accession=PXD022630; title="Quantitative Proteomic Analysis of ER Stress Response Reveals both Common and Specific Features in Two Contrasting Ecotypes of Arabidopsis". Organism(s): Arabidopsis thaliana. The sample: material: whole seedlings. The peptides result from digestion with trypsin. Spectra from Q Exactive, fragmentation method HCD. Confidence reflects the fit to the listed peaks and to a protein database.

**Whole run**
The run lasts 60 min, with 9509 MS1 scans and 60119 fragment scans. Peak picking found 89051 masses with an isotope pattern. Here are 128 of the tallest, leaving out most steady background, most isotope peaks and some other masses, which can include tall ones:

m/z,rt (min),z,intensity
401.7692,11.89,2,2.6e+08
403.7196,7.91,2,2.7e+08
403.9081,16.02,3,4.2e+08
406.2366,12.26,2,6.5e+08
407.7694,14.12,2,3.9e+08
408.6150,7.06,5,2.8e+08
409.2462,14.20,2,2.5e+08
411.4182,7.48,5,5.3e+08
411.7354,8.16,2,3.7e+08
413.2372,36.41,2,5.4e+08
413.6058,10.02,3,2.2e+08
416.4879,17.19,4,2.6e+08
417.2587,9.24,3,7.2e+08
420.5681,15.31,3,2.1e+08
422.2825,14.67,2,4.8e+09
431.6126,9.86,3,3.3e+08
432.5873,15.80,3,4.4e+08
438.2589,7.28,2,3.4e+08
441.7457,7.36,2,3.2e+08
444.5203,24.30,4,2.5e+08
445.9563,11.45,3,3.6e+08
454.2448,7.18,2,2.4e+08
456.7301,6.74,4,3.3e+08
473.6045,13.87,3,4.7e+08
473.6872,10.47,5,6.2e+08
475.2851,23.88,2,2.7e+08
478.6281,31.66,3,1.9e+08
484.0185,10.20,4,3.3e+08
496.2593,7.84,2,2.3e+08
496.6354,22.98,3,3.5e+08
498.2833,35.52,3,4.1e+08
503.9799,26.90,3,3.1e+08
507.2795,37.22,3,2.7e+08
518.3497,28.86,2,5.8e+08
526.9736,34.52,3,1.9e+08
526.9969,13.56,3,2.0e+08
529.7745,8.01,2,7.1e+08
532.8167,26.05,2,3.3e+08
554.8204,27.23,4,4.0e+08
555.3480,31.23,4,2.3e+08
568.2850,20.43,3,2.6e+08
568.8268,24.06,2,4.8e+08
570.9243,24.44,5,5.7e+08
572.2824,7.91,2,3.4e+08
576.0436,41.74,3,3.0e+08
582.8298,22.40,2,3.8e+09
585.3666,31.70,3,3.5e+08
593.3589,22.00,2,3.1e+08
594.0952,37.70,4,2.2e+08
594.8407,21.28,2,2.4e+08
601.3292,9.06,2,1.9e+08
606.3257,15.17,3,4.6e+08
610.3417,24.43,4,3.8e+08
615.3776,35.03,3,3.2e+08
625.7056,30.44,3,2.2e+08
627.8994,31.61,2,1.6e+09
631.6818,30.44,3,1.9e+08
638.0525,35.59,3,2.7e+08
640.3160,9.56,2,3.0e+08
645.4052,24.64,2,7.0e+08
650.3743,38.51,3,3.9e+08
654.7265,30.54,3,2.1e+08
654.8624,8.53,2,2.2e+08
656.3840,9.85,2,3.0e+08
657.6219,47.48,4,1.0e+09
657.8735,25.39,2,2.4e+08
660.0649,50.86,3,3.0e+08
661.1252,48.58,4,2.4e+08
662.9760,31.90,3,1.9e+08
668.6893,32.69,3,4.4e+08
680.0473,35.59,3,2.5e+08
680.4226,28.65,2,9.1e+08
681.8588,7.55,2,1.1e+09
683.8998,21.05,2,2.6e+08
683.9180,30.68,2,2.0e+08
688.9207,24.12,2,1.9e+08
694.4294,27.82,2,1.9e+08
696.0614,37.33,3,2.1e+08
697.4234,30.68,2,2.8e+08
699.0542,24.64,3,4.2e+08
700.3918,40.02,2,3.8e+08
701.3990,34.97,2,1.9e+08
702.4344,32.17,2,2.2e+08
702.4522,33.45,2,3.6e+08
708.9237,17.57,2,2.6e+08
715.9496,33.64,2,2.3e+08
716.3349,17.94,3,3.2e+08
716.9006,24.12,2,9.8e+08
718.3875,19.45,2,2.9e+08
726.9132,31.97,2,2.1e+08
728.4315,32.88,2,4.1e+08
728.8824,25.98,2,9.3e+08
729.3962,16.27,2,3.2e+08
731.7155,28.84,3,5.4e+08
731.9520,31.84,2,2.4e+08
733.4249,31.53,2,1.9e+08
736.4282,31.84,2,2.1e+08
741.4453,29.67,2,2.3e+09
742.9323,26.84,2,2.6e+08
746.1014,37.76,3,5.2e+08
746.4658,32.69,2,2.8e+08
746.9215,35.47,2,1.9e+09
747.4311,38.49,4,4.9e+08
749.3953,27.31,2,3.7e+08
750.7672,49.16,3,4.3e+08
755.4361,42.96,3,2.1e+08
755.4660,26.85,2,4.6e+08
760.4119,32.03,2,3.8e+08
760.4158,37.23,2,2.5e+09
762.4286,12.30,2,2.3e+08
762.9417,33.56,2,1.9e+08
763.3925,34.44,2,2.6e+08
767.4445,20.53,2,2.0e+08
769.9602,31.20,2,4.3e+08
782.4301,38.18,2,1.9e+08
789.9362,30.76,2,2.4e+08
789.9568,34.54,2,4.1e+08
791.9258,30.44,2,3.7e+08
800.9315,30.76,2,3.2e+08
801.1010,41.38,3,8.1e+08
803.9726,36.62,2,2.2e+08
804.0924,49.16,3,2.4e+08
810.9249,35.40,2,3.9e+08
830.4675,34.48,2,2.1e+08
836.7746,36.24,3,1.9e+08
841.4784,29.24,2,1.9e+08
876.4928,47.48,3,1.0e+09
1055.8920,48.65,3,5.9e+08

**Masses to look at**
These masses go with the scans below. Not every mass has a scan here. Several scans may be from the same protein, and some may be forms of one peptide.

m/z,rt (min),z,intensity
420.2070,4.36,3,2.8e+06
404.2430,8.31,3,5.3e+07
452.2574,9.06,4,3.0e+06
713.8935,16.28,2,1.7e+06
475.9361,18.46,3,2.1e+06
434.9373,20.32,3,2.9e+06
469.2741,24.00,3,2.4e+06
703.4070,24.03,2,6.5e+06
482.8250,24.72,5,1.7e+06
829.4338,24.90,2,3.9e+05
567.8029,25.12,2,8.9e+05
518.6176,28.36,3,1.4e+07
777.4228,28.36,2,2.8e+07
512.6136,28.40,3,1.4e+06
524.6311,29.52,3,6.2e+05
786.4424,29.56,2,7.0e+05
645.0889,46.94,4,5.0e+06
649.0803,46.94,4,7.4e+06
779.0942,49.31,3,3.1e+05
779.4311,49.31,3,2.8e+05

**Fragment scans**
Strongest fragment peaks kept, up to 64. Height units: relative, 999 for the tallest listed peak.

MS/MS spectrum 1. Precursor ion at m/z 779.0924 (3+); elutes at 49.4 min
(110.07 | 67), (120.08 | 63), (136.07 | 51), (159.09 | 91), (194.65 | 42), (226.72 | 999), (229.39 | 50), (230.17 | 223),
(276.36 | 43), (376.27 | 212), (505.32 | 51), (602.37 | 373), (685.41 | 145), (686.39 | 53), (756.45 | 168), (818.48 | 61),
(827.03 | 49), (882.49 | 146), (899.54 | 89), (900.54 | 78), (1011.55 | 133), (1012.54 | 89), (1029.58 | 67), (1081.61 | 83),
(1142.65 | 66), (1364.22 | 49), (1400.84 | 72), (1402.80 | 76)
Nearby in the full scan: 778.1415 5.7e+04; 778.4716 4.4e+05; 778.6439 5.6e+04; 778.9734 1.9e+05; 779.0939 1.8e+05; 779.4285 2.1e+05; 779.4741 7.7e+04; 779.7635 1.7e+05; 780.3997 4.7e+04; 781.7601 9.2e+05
Match: (+229.16)-IVGADAWSLMYPSIPEK(+229.16)
Assignment confidence: 0.99
Also possible: none in contention
From: Polynucleotide 3'-phosphatase ZDP (ZDP, Q84JE8)
Assigned peaks: 136.07: Y immonium; 159.09: W immonium; 230.17: intact tag; 376.27: y1; 505.32: y2; 602.37: y3; 685.41: b5; 756.45: b6; 899.54: y6; 900.54: y6 iso1; 1011.55: b8-H2O; 1029.58: b8; 1142.65: b9

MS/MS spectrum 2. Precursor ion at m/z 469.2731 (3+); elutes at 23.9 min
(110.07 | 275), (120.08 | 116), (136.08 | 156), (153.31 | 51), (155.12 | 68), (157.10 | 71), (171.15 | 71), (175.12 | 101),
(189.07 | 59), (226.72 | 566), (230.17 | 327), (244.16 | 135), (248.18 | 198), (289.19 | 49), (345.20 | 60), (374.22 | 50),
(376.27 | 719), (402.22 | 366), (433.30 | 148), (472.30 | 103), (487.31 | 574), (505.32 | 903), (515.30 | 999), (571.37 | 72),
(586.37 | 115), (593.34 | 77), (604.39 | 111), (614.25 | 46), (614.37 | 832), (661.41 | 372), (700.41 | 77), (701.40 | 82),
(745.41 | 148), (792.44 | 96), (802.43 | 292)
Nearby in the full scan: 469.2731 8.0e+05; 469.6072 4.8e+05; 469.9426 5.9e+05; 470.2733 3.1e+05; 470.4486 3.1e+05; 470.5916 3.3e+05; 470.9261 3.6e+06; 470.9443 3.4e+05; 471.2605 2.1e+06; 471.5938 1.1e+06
Match: (+229.16)-DGIVMGVEK(+229.16)
Assignment confidence: 0.99
Also possible: none in contention
From: Proteasome subunit alpha type-3 (PAG1, O23715)
Assigned peaks: 157.10: internal GV; 189.07: internal MG; 230.17: intact tag; 244.16: y2-H2O++; 345.20: b1; 374.22: a2; 376.27: y1; 402.22: b2; 487.31: a3; 505.32: y2; 515.30: b3; 586.37: y3-H2O; 604.39: y3; 614.37: b4; 661.41: y4; 745.41: b5; 792.44: y5; 802.43: b6

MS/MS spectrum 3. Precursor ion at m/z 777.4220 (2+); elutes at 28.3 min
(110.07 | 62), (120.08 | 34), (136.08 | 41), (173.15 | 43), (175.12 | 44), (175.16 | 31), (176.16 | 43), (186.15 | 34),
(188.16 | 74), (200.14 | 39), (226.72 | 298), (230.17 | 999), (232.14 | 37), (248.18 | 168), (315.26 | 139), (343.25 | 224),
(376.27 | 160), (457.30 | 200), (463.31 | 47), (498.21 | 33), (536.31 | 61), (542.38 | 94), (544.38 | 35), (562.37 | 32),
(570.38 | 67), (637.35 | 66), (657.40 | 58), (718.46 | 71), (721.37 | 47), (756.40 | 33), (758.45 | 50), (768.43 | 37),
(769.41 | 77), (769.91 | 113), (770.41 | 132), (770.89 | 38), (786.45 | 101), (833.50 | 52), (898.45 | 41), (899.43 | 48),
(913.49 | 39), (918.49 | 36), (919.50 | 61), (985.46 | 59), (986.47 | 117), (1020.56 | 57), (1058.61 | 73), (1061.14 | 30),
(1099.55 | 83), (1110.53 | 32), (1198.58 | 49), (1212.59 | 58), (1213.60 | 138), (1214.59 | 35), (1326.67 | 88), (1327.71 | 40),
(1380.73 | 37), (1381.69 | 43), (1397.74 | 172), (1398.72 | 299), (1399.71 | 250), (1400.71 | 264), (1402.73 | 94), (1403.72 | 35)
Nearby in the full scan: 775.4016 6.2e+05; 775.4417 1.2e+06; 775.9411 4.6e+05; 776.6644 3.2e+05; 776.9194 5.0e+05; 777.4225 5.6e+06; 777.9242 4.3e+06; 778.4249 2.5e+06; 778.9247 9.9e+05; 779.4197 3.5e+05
Match: (+229.16)-LNLSEMTC(+57.02)K(+229.16)
Assignment confidence: 0.99
Also possible: none in contention
From: Proteasome subunit alpha type-3 (PAG1, O23715)
Assigned peaks: 230.17: intact tag; 315.26: a1; 343.25: b1; 376.27: y1; 457.30: b2; 536.31: y2; 542.38: a3; 570.38: b3; 637.35: y3; 657.40: b4; 768.43: p-H2O++; 786.45: b5

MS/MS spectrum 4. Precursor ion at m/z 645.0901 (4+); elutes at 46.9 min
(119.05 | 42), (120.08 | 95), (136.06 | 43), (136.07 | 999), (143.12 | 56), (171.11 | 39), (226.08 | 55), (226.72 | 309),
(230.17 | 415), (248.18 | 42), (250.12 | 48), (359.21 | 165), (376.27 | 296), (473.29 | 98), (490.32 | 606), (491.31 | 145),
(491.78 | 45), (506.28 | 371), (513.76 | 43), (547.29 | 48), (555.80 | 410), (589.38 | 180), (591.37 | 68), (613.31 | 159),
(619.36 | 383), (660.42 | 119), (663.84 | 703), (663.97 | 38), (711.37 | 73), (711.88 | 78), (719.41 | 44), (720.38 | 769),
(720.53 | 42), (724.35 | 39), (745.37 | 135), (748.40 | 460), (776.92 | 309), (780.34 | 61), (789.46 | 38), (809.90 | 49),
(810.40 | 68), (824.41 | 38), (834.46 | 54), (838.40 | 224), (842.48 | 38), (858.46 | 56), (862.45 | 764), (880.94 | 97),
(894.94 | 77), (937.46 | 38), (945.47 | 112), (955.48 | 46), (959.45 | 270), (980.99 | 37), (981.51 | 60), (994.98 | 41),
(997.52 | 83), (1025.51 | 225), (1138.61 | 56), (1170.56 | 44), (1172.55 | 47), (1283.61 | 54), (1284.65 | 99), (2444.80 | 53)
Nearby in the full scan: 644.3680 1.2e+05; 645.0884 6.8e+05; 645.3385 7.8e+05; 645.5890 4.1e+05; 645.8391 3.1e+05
Match: (+229.16)-EFLENYLLTDEGLEAVNK(+229.16) with a sodium ion in place of a proton (+21.982 Da); the site is not settled
Assignment confidence: 0.90
Also possible: none in contention
From: Maltose/maltodextrin-binding periplasmic protein (malE, P0AEX9, Escherichia coli)
Assigned peaks: 120.08: F immonium; 136.07: Y immonium; 143.12: internal GL-CO; 171.11: internal GL; 230.17: intact tag; 359.21: b1; 376.27: y1; 473.29: y2-NH3; 490.32: y2; 506.28: b2; 555.80: y8++; 589.38: y3; 591.37: a3; 613.31: y9++; 619.36: b3; 660.42: y4; 663.84: y10++; 711.37: y11-H2O++; 711.88: y11-H2O++ iso1; 720.38: y11++; 748.40: b4; 776.92: y12++; 789.46: y5; 834.46: a5; 858.46: y13++; 862.45: b5; 997.52: a6; 1025.51: b6

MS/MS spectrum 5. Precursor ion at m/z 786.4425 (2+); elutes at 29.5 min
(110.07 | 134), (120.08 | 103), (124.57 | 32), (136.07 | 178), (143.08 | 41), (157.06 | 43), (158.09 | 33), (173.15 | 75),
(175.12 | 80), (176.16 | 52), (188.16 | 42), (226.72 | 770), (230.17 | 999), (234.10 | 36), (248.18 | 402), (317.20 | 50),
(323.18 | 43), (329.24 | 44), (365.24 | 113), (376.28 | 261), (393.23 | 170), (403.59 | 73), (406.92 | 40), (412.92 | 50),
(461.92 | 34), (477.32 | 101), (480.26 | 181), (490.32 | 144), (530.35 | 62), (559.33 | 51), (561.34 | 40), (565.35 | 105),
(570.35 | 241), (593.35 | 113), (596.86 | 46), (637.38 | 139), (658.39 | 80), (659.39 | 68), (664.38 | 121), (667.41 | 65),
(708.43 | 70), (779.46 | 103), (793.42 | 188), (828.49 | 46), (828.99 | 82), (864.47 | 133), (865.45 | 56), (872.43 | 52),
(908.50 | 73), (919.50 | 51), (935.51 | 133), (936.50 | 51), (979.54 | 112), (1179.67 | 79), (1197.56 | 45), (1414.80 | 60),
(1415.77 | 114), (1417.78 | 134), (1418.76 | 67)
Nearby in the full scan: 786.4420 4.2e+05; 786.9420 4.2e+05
Match: (+229.16)-YSIAEAAFNK(+229.16)
Assignment confidence: 0.99
Also possible: none in contention
From: Maltose/maltodextrin-binding periplasmic protein (malE, P0AEX9, Escherichia coli)
Assigned peaks: 120.08: F immonium; 136.07: Y immonium; 230.17: intact tag; 365.24: a1; 376.28: y1; 393.23: b1; 480.26: b2; 490.32: y2; 565.35: a3; 593.35: b3; 637.38: y3; 664.38: b4; 708.43: y4; 779.46: y5; 793.42: b5; 864.47: b6; 908.50: y6; 935.51: b7; 936.50: b7 iso1; 979.54: y7; 1179.67: y9

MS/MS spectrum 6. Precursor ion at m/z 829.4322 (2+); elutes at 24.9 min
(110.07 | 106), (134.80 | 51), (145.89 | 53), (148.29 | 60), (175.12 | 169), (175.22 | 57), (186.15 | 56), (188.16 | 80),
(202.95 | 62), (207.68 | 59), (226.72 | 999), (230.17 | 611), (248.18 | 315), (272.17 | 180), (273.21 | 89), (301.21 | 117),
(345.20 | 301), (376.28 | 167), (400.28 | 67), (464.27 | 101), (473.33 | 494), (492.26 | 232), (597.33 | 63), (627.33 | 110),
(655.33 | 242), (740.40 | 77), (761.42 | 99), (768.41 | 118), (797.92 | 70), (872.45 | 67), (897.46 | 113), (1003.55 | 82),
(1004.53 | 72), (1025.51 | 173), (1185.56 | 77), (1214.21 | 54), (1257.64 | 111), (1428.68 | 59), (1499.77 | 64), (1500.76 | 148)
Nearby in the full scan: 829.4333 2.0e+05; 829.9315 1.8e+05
Match: (+229.16)-DFYLEQC(+57.02)PK(+229.16)
Assignment confidence: 0.99
Also possible: none in contention
From: Patatin-like protein 2 (PLP2, O48723)
Assigned peaks: 230.17: intact tag; 345.20: b1; 376.28: y1; 464.27: a2; 473.33: y2; 492.26: b2; 655.33: b3; 761.42: y4; 768.41: b4; 872.45: y5-H2O; 897.46: b5; 1003.55: y6; 1025.51: b6

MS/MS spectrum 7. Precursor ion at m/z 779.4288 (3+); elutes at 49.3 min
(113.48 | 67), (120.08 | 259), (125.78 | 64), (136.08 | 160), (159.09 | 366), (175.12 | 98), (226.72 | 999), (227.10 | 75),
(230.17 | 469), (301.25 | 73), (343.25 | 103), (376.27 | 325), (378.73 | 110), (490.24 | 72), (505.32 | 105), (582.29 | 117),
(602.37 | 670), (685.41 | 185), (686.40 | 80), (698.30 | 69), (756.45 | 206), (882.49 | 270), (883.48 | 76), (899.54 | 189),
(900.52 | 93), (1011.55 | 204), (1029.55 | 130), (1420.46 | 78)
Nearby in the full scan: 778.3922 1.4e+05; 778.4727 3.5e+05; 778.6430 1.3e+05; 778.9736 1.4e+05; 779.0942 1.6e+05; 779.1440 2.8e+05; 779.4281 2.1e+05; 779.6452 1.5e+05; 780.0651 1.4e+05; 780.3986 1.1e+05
Match: (+229.16)-IVGADAWSLMYPSIPEK(+229.16) at M+1
Assignment confidence: 0.99
Also possible: none in contention
From: Polynucleotide 3'-phosphatase ZDP (ZDP, Q84JE8)
Assigned peaks: 136.08: Y immonium; 159.09: W immonium; 227.10: internal PE; 230.17: intact tag; 343.25: b1; 376.27: y1; 505.32: y2; 602.37: y3; 685.41: b5; 756.45: b6; 899.54: y6; 1011.55: b8-H2O; 1029.55: b8

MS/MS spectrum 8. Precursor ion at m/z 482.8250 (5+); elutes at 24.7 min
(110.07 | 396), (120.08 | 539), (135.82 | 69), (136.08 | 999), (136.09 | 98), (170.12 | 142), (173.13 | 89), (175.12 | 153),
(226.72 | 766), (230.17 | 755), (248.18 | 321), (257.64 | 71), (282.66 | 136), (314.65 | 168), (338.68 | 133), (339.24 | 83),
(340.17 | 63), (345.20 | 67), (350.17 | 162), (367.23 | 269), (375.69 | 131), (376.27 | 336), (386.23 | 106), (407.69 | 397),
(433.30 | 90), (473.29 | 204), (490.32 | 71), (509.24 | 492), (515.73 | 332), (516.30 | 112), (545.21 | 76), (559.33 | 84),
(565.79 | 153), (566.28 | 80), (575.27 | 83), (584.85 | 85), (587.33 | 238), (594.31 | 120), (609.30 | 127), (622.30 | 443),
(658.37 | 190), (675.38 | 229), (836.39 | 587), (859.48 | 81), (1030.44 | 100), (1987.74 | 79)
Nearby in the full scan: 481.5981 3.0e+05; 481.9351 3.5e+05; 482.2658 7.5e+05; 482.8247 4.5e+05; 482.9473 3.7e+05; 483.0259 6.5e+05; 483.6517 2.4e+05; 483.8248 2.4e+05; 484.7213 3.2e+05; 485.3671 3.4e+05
Match: (+229.16)-HM(+15.99)NADTDYSIAEAAFNK(+229.16) plus a calcium ion in place of two protons (+37.947 Da), site not determined
Assignment confidence: 0.90
Also possible: none in contention
From: Maltose/maltodextrin-binding periplasmic protein (malE, P0AEX9, Escherichia coli)
Assigned peaks: 110.07: H immonium; 120.08: F immonium; 136.08: Y immonium; 230.17: intact tag; 257.64: b2++; 314.65: b3++; 339.24: a1; 350.17: b4++; 367.23: b1; 376.27: y1; 407.69: b5++; 473.29: y2-NH3; 490.32: y2; 509.24: y7++; 515.73: b7++; 565.79: y8++; 566.28: y8++ iso1; 609.30: y9++; 1030.44: b7

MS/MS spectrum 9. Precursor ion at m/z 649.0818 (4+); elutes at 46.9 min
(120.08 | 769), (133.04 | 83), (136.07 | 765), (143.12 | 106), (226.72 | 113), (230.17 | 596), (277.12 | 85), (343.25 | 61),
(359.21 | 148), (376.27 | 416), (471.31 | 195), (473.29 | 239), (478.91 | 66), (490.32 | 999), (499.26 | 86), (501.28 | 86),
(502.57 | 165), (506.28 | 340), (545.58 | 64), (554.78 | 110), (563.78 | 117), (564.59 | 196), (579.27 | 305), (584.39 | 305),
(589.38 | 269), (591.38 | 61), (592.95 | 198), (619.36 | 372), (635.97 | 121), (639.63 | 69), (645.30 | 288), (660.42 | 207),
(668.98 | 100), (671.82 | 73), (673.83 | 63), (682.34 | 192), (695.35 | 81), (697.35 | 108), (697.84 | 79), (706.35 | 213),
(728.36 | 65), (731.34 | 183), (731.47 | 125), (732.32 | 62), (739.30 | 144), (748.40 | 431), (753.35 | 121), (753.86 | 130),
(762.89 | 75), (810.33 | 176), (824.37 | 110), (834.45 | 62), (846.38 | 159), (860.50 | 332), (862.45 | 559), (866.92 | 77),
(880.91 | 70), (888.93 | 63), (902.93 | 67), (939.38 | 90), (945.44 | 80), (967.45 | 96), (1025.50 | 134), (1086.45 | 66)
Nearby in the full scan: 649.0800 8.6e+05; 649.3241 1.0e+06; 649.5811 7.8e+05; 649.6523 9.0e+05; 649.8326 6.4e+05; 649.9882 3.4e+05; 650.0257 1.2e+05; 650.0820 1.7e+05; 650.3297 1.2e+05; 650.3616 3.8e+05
Match: no reliable match

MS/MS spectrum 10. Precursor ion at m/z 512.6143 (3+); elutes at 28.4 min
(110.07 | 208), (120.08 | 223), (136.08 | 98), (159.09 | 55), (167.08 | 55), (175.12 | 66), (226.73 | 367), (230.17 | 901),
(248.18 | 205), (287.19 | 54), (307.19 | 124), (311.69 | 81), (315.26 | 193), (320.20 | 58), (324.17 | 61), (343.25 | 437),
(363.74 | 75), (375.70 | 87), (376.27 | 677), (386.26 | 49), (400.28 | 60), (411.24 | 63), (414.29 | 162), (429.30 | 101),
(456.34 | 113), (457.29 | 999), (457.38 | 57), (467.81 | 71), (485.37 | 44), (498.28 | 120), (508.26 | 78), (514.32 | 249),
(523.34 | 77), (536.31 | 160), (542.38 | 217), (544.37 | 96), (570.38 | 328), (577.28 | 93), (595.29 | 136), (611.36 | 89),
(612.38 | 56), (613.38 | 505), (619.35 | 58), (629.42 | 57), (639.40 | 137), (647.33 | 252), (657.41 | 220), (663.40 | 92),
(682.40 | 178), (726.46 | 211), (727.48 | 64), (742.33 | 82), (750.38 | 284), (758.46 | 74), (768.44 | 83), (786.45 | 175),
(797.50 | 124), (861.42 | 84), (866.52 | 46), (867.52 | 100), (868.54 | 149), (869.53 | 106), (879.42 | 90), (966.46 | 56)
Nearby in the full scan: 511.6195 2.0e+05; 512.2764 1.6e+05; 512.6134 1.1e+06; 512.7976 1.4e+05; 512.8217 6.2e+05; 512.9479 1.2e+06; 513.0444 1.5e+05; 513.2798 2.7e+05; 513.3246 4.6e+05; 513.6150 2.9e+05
Relative to scan 3, this peptide measures about 18.01 Da lighter. The peaks in common include that scan's b1, b2, b3, b4, b5, y1 and y2. Shifted by that mass: that scan's y3 to 619.35.
Match: (+229.16)-LNLSEMT(-18.01)C(+57.02)K(+229.16)
Assignment confidence: 0.90
Also possible: none in contention
From: Proteasome subunit alpha type-3 (PAG1, O23715)
Assigned peaks: 230.17: intact tag; 315.26: a1; 343.25: b1; 375.70: y4++; 376.27: y1; 429.30: a2; 457.29: b2; 536.31: y2; 542.38: a3; 570.38: b3; 619.35: y3; 629.42: a4; 639.40: b4-H2O; 657.41: b4; 750.38: y4; 758.46: a5; 768.44: b5-H2O; 786.45: b5; 861.42: y5-H2O; 879.42: y5; 966.46: y6

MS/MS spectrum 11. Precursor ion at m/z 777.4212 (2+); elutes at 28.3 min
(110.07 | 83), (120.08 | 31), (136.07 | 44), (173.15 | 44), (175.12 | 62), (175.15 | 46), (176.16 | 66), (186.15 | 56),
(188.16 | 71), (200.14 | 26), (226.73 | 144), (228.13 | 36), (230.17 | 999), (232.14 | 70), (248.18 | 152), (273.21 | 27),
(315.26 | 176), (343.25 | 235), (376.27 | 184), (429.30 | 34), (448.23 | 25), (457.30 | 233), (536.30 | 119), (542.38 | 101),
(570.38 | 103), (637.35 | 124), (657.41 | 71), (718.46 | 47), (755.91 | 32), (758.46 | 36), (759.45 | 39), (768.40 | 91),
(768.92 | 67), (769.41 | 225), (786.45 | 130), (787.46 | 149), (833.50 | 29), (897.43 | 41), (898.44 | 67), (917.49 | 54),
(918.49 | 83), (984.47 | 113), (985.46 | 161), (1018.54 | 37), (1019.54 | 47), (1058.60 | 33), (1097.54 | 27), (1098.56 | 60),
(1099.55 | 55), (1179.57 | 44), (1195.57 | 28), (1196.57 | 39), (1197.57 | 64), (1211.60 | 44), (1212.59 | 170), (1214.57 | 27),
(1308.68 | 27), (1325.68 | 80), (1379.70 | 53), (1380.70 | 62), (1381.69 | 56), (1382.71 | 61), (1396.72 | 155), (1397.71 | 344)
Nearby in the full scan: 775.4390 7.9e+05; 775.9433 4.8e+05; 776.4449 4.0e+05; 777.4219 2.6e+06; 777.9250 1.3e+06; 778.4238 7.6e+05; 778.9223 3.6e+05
The same precursor as scan 3 and at about the same time. Recurring here: scan 3's b1, b2, b3, b4, b5, y1, y2 and y3.
Match: (+229.16)-LNLSEMTC(+57.02)K(+229.16)
Assignment confidence: 0.99
Also possible: none in contention
From: Proteasome subunit alpha type-3 (PAG1, O23715)
Assigned peaks: 230.17: intact tag; 315.26: a1; 343.25: b1; 376.27: y1; 429.30: a2; 457.30: b2; 536.30: y2; 542.38: a3; 570.38: b3; 637.35: y3; 657.41: b4; 758.46: a5; 768.40: y4; 768.92: p-NH3++; 786.45: b5; 897.43: y5; 917.49: b6; 984.47: y6; 1018.54: b7; 1097.54: y7; 1211.60: y8

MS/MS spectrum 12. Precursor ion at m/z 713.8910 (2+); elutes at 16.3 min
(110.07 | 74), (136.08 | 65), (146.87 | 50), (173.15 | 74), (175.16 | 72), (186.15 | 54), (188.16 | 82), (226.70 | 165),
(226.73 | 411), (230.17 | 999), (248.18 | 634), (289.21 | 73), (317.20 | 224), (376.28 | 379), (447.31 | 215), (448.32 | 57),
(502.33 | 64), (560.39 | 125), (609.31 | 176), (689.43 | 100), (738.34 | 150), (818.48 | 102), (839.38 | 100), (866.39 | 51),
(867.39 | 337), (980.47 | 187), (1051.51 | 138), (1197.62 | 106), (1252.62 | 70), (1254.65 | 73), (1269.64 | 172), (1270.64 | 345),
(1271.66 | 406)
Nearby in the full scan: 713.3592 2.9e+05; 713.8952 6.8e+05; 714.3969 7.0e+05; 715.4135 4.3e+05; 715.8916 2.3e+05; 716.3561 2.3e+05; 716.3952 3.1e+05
Match: (+229.16)-SYEEELAK(+229.16)
Assignment confidence: 0.99
Also possible: none in contention
From: Maltose/maltodextrin-binding periplasmic protein (malE, P0AEX9, Escherichia coli)
Assigned peaks: 136.08: Y immonium; 230.17: intact tag; 289.21: a1; 317.20: b1; 376.28: y1; 447.31: y2; 448.32: y2 iso1; 560.39: y3; 609.31: b3; 689.43: y4; 738.34: b4; 818.48: y5; 839.38: a5; 867.39: b5; 980.47: b6; 1051.51: b7

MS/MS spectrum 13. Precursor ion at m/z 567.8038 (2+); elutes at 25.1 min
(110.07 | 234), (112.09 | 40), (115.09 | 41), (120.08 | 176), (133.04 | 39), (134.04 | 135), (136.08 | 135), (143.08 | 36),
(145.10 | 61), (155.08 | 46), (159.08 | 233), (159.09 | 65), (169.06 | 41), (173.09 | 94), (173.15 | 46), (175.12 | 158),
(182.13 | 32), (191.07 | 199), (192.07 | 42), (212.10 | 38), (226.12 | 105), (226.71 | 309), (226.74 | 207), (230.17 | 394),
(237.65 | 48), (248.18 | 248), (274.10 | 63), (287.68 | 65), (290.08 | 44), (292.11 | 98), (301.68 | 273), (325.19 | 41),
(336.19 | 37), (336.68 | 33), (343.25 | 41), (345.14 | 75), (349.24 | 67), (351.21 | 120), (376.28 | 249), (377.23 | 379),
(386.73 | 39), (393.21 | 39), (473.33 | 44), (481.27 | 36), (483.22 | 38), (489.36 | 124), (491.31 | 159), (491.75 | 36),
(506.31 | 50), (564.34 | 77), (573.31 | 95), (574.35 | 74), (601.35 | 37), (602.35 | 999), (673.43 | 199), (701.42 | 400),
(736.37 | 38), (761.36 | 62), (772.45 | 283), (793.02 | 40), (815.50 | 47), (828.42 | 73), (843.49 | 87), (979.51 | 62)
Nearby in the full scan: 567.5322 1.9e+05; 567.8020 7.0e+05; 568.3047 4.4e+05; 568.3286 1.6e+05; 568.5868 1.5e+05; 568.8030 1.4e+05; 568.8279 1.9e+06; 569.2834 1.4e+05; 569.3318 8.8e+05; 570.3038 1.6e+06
Match: (+229.16)-FPQVAATGD
Assignment confidence: 0.90
Also possible: none in contention
From: Maltose/maltodextrin-binding periplasmic protein (malE, P0AEX9, Escherichia coli)
Assigned peaks: 120.08: F immonium; 134.04: y1; 191.07: y2; 192.07: y2 iso1; 230.17: intact tag; 274.10: y3-H2O; 292.11: y3; 325.19: internal PQV; 345.14: y4-H2O; 349.24: a1; 377.23: b1; 574.35: a3; 602.35: b3; 673.43: a4; 701.42: b4; 772.45: b5; 815.50: a6; 843.49: b6

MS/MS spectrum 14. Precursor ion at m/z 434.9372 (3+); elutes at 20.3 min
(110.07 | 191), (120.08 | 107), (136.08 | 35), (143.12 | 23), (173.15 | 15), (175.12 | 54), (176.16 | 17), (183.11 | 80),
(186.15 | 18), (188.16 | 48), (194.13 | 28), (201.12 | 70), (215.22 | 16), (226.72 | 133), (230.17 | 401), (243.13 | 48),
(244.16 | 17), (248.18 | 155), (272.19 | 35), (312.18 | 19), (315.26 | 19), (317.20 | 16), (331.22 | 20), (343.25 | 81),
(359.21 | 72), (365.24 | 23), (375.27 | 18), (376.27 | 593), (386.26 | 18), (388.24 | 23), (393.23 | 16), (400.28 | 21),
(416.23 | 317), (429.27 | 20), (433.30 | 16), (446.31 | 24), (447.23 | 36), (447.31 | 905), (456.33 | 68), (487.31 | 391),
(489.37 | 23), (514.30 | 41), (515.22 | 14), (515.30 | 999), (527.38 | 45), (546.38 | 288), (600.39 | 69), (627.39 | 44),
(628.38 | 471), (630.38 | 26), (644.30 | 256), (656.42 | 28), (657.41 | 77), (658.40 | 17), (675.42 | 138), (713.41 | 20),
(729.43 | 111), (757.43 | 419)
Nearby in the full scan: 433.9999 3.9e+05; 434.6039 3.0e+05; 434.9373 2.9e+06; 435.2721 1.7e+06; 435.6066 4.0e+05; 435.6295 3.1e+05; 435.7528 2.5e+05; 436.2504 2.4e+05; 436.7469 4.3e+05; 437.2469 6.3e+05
Match: (+229.16)-EGVIEVAK(+229.16)
Assignment confidence: 0.99
Also possible: none in contention
From: Proteasome subunit alpha type-3 (PAG1, O23715)
Assigned peaks: 230.17: intact tag; 243.13: internal IE; 331.22: a1; 359.21: b1; 376.27: y1; 388.24: a2; 416.23: b2; 447.31: y2; 487.31: a3; 515.30: b3; 546.38: y3; 600.39: a4; 628.38: b4; 657.41: y4-H2O; 675.42: y4; 729.43: a5; 757.43: b5

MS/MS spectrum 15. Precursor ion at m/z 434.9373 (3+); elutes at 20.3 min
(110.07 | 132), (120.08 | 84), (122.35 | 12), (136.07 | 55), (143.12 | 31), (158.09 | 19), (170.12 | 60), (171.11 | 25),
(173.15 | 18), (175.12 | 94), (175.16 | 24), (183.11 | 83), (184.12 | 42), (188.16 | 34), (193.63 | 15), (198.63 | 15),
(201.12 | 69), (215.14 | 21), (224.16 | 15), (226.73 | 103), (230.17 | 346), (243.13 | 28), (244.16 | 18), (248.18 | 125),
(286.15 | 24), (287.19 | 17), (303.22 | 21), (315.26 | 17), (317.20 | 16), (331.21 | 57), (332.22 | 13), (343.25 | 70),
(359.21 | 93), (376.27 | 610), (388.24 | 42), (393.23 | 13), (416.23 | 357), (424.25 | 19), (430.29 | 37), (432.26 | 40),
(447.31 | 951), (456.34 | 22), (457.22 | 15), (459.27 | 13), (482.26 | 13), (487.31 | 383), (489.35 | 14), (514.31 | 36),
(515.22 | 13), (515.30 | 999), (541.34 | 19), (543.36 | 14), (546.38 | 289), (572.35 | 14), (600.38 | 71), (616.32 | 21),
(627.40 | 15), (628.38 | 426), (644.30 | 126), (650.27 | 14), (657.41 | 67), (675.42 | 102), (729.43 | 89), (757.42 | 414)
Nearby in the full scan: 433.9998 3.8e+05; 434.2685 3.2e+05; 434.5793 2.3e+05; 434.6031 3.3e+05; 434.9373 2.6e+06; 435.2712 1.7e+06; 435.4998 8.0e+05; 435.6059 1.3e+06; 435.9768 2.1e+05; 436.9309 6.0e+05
Same precursor as scan 14 and at about the same time. Shared peaks include scan 14's b2, b3, b4, b5, y1, y2, y3 and y4.
Match: (+229.16)-EGVIEVAK(+229.16)
Assignment confidence: 0.99
Also possible: none in contention
From: Proteasome subunit alpha type-3 (PAG1, O23715)
Assigned peaks: 143.12: internal VA-CO; 171.11: internal VA; 215.14: internal IE-CO; 224.16: y2++; 230.17: intact tag; 243.13: internal IE; 331.21: a1; 359.21: b1; 376.27: y1; 388.24: a2; 416.23: b2; 430.29: y2-NH3; 447.31: y2; 487.31: a3; 515.30: b3; 546.38: y3; 600.38: a4; 628.38: b4; 657.41: y4-H2O; 675.42: y4; 729.43: a5; 757.42: b5

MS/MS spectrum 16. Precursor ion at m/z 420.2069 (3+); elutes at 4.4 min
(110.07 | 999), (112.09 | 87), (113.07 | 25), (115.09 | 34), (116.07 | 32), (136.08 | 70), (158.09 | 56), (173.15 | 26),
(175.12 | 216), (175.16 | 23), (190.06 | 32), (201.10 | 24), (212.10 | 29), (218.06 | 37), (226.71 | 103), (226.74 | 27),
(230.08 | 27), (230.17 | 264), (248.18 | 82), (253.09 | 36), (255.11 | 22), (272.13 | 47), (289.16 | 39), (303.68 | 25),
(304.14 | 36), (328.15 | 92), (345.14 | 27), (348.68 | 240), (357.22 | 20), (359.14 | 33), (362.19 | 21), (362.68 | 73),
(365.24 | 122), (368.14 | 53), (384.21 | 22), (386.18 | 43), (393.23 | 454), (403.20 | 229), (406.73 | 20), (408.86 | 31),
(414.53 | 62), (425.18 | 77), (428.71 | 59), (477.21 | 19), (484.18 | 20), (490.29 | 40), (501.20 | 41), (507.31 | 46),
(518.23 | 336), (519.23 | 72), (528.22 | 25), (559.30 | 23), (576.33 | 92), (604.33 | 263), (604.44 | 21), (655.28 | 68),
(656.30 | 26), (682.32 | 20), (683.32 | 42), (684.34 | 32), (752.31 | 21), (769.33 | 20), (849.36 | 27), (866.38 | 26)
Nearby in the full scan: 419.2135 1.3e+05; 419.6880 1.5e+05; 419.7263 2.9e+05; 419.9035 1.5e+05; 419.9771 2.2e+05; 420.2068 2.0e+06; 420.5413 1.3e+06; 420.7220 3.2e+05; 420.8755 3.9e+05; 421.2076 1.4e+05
Match: (+229.16)-YPNHDNNR
Assignment confidence: 0.99
Also possible: none in contention
From: Fe(3+)-Zn(2+) purple acid phosphatase 12 (PAP12, Q38924)
Assigned peaks: 110.07: H immonium; 112.09: R-NH3 immonium; 136.08: Y immonium; 158.09: y1-NH3; 175.12: y1; 212.10: internal PN; 230.08: internal DN; 230.17: intact tag; 253.09: internal HD; 272.13: y2-NH3; 289.16: y2; 328.15: y5++; 362.19: b4-H2O++; 362.68: b4-NH3++; 365.24: a1; 386.18: y3-NH3; 393.23: b1; 403.20: y3; 414.53: p-NH3+++; 425.18: y7-NH3++; 428.71: b5++; 477.21: b6-NH3++; 490.29: b2; 501.20: y4-NH3; 518.23: y4; 519.23: y4 iso1; 576.33: a3; 604.33: b3; 655.28: y5; 656.30: y5 iso1; 752.31: y6-NH3; 769.33: y6; 849.36: y7-NH3; 866.38: y7

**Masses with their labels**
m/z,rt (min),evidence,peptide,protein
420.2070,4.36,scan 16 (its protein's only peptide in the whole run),(+229.16)-YPNHDNNR,PAP12 (rests on one peptide)
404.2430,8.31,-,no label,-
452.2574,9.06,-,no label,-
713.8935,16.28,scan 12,(+229.16)-SYEEELAK(+229.16),malE
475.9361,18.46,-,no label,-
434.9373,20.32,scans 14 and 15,(+229.16)-EGVIEVAK(+229.16),PAG1
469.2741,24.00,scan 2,(+229.16)-DGIVMGVEK(+229.16),PAG1
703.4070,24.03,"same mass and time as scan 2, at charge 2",(+229.16)-DGIVMGVEK(+229.16),PAG1
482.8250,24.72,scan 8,(+229.16)-HM(+15.99)NADTDYSIAEAAFNK(+229.16) with a calcium ion in place of two protons (+37.947 Da); the site is not settled,malE
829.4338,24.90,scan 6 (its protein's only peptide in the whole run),(+229.16)-DFYLEQC(+57.02)PK(+229.16),PLP2 (rests on one peptide)
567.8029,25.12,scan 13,(+229.16)-FPQVAATGD,malE
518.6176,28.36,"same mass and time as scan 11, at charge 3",(+229.16)-LNLSEMTC(+57.02)K(+229.16),PAG1
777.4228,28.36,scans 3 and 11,(+229.16)-LNLSEMTC(+57.02)K(+229.16),PAG1
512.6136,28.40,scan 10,(+229.16)-LNLSEMT(-18.01)C(+57.02)K(+229.16),PAG1
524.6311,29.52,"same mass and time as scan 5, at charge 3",(+229.16)-YSIAEAAFNK(+229.16),malE
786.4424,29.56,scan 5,(+229.16)-YSIAEAAFNK(+229.16),malE
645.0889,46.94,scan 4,(+229.16)-EFLENYLLTDEGLEAVNK(+229.16) with a sodium ion in place of a proton (+21.982 Da); the site is not settled,malE
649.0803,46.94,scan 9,no label,-
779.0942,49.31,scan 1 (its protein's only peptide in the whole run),(+229.16)-IVGADAWSLMYPSIPEK(+229.16),ZDP (rests on one peptide)
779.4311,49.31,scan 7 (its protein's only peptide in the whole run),(+229.16)-IVGADAWSLMYPSIPEK(+229.16) at M+1,ZDP (rests on one peptide)

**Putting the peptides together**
- Scans 2, 3, 10, 11, 14 and 15: 3 peptides of Proteasome subunit alpha type-3 (PAG1, O23715). These scans cover residues 44-52 and 179-195 of its 249 residues.
- Scans 4, 5, 8, 12 and 13: 5 peptides of Maltose/maltodextrin-binding periplasmic protein (malE, P0AEX9, Escherichia coli). These scans cover residues 73-81, 229-245, 304-321 and 332-339 of its 396 residues.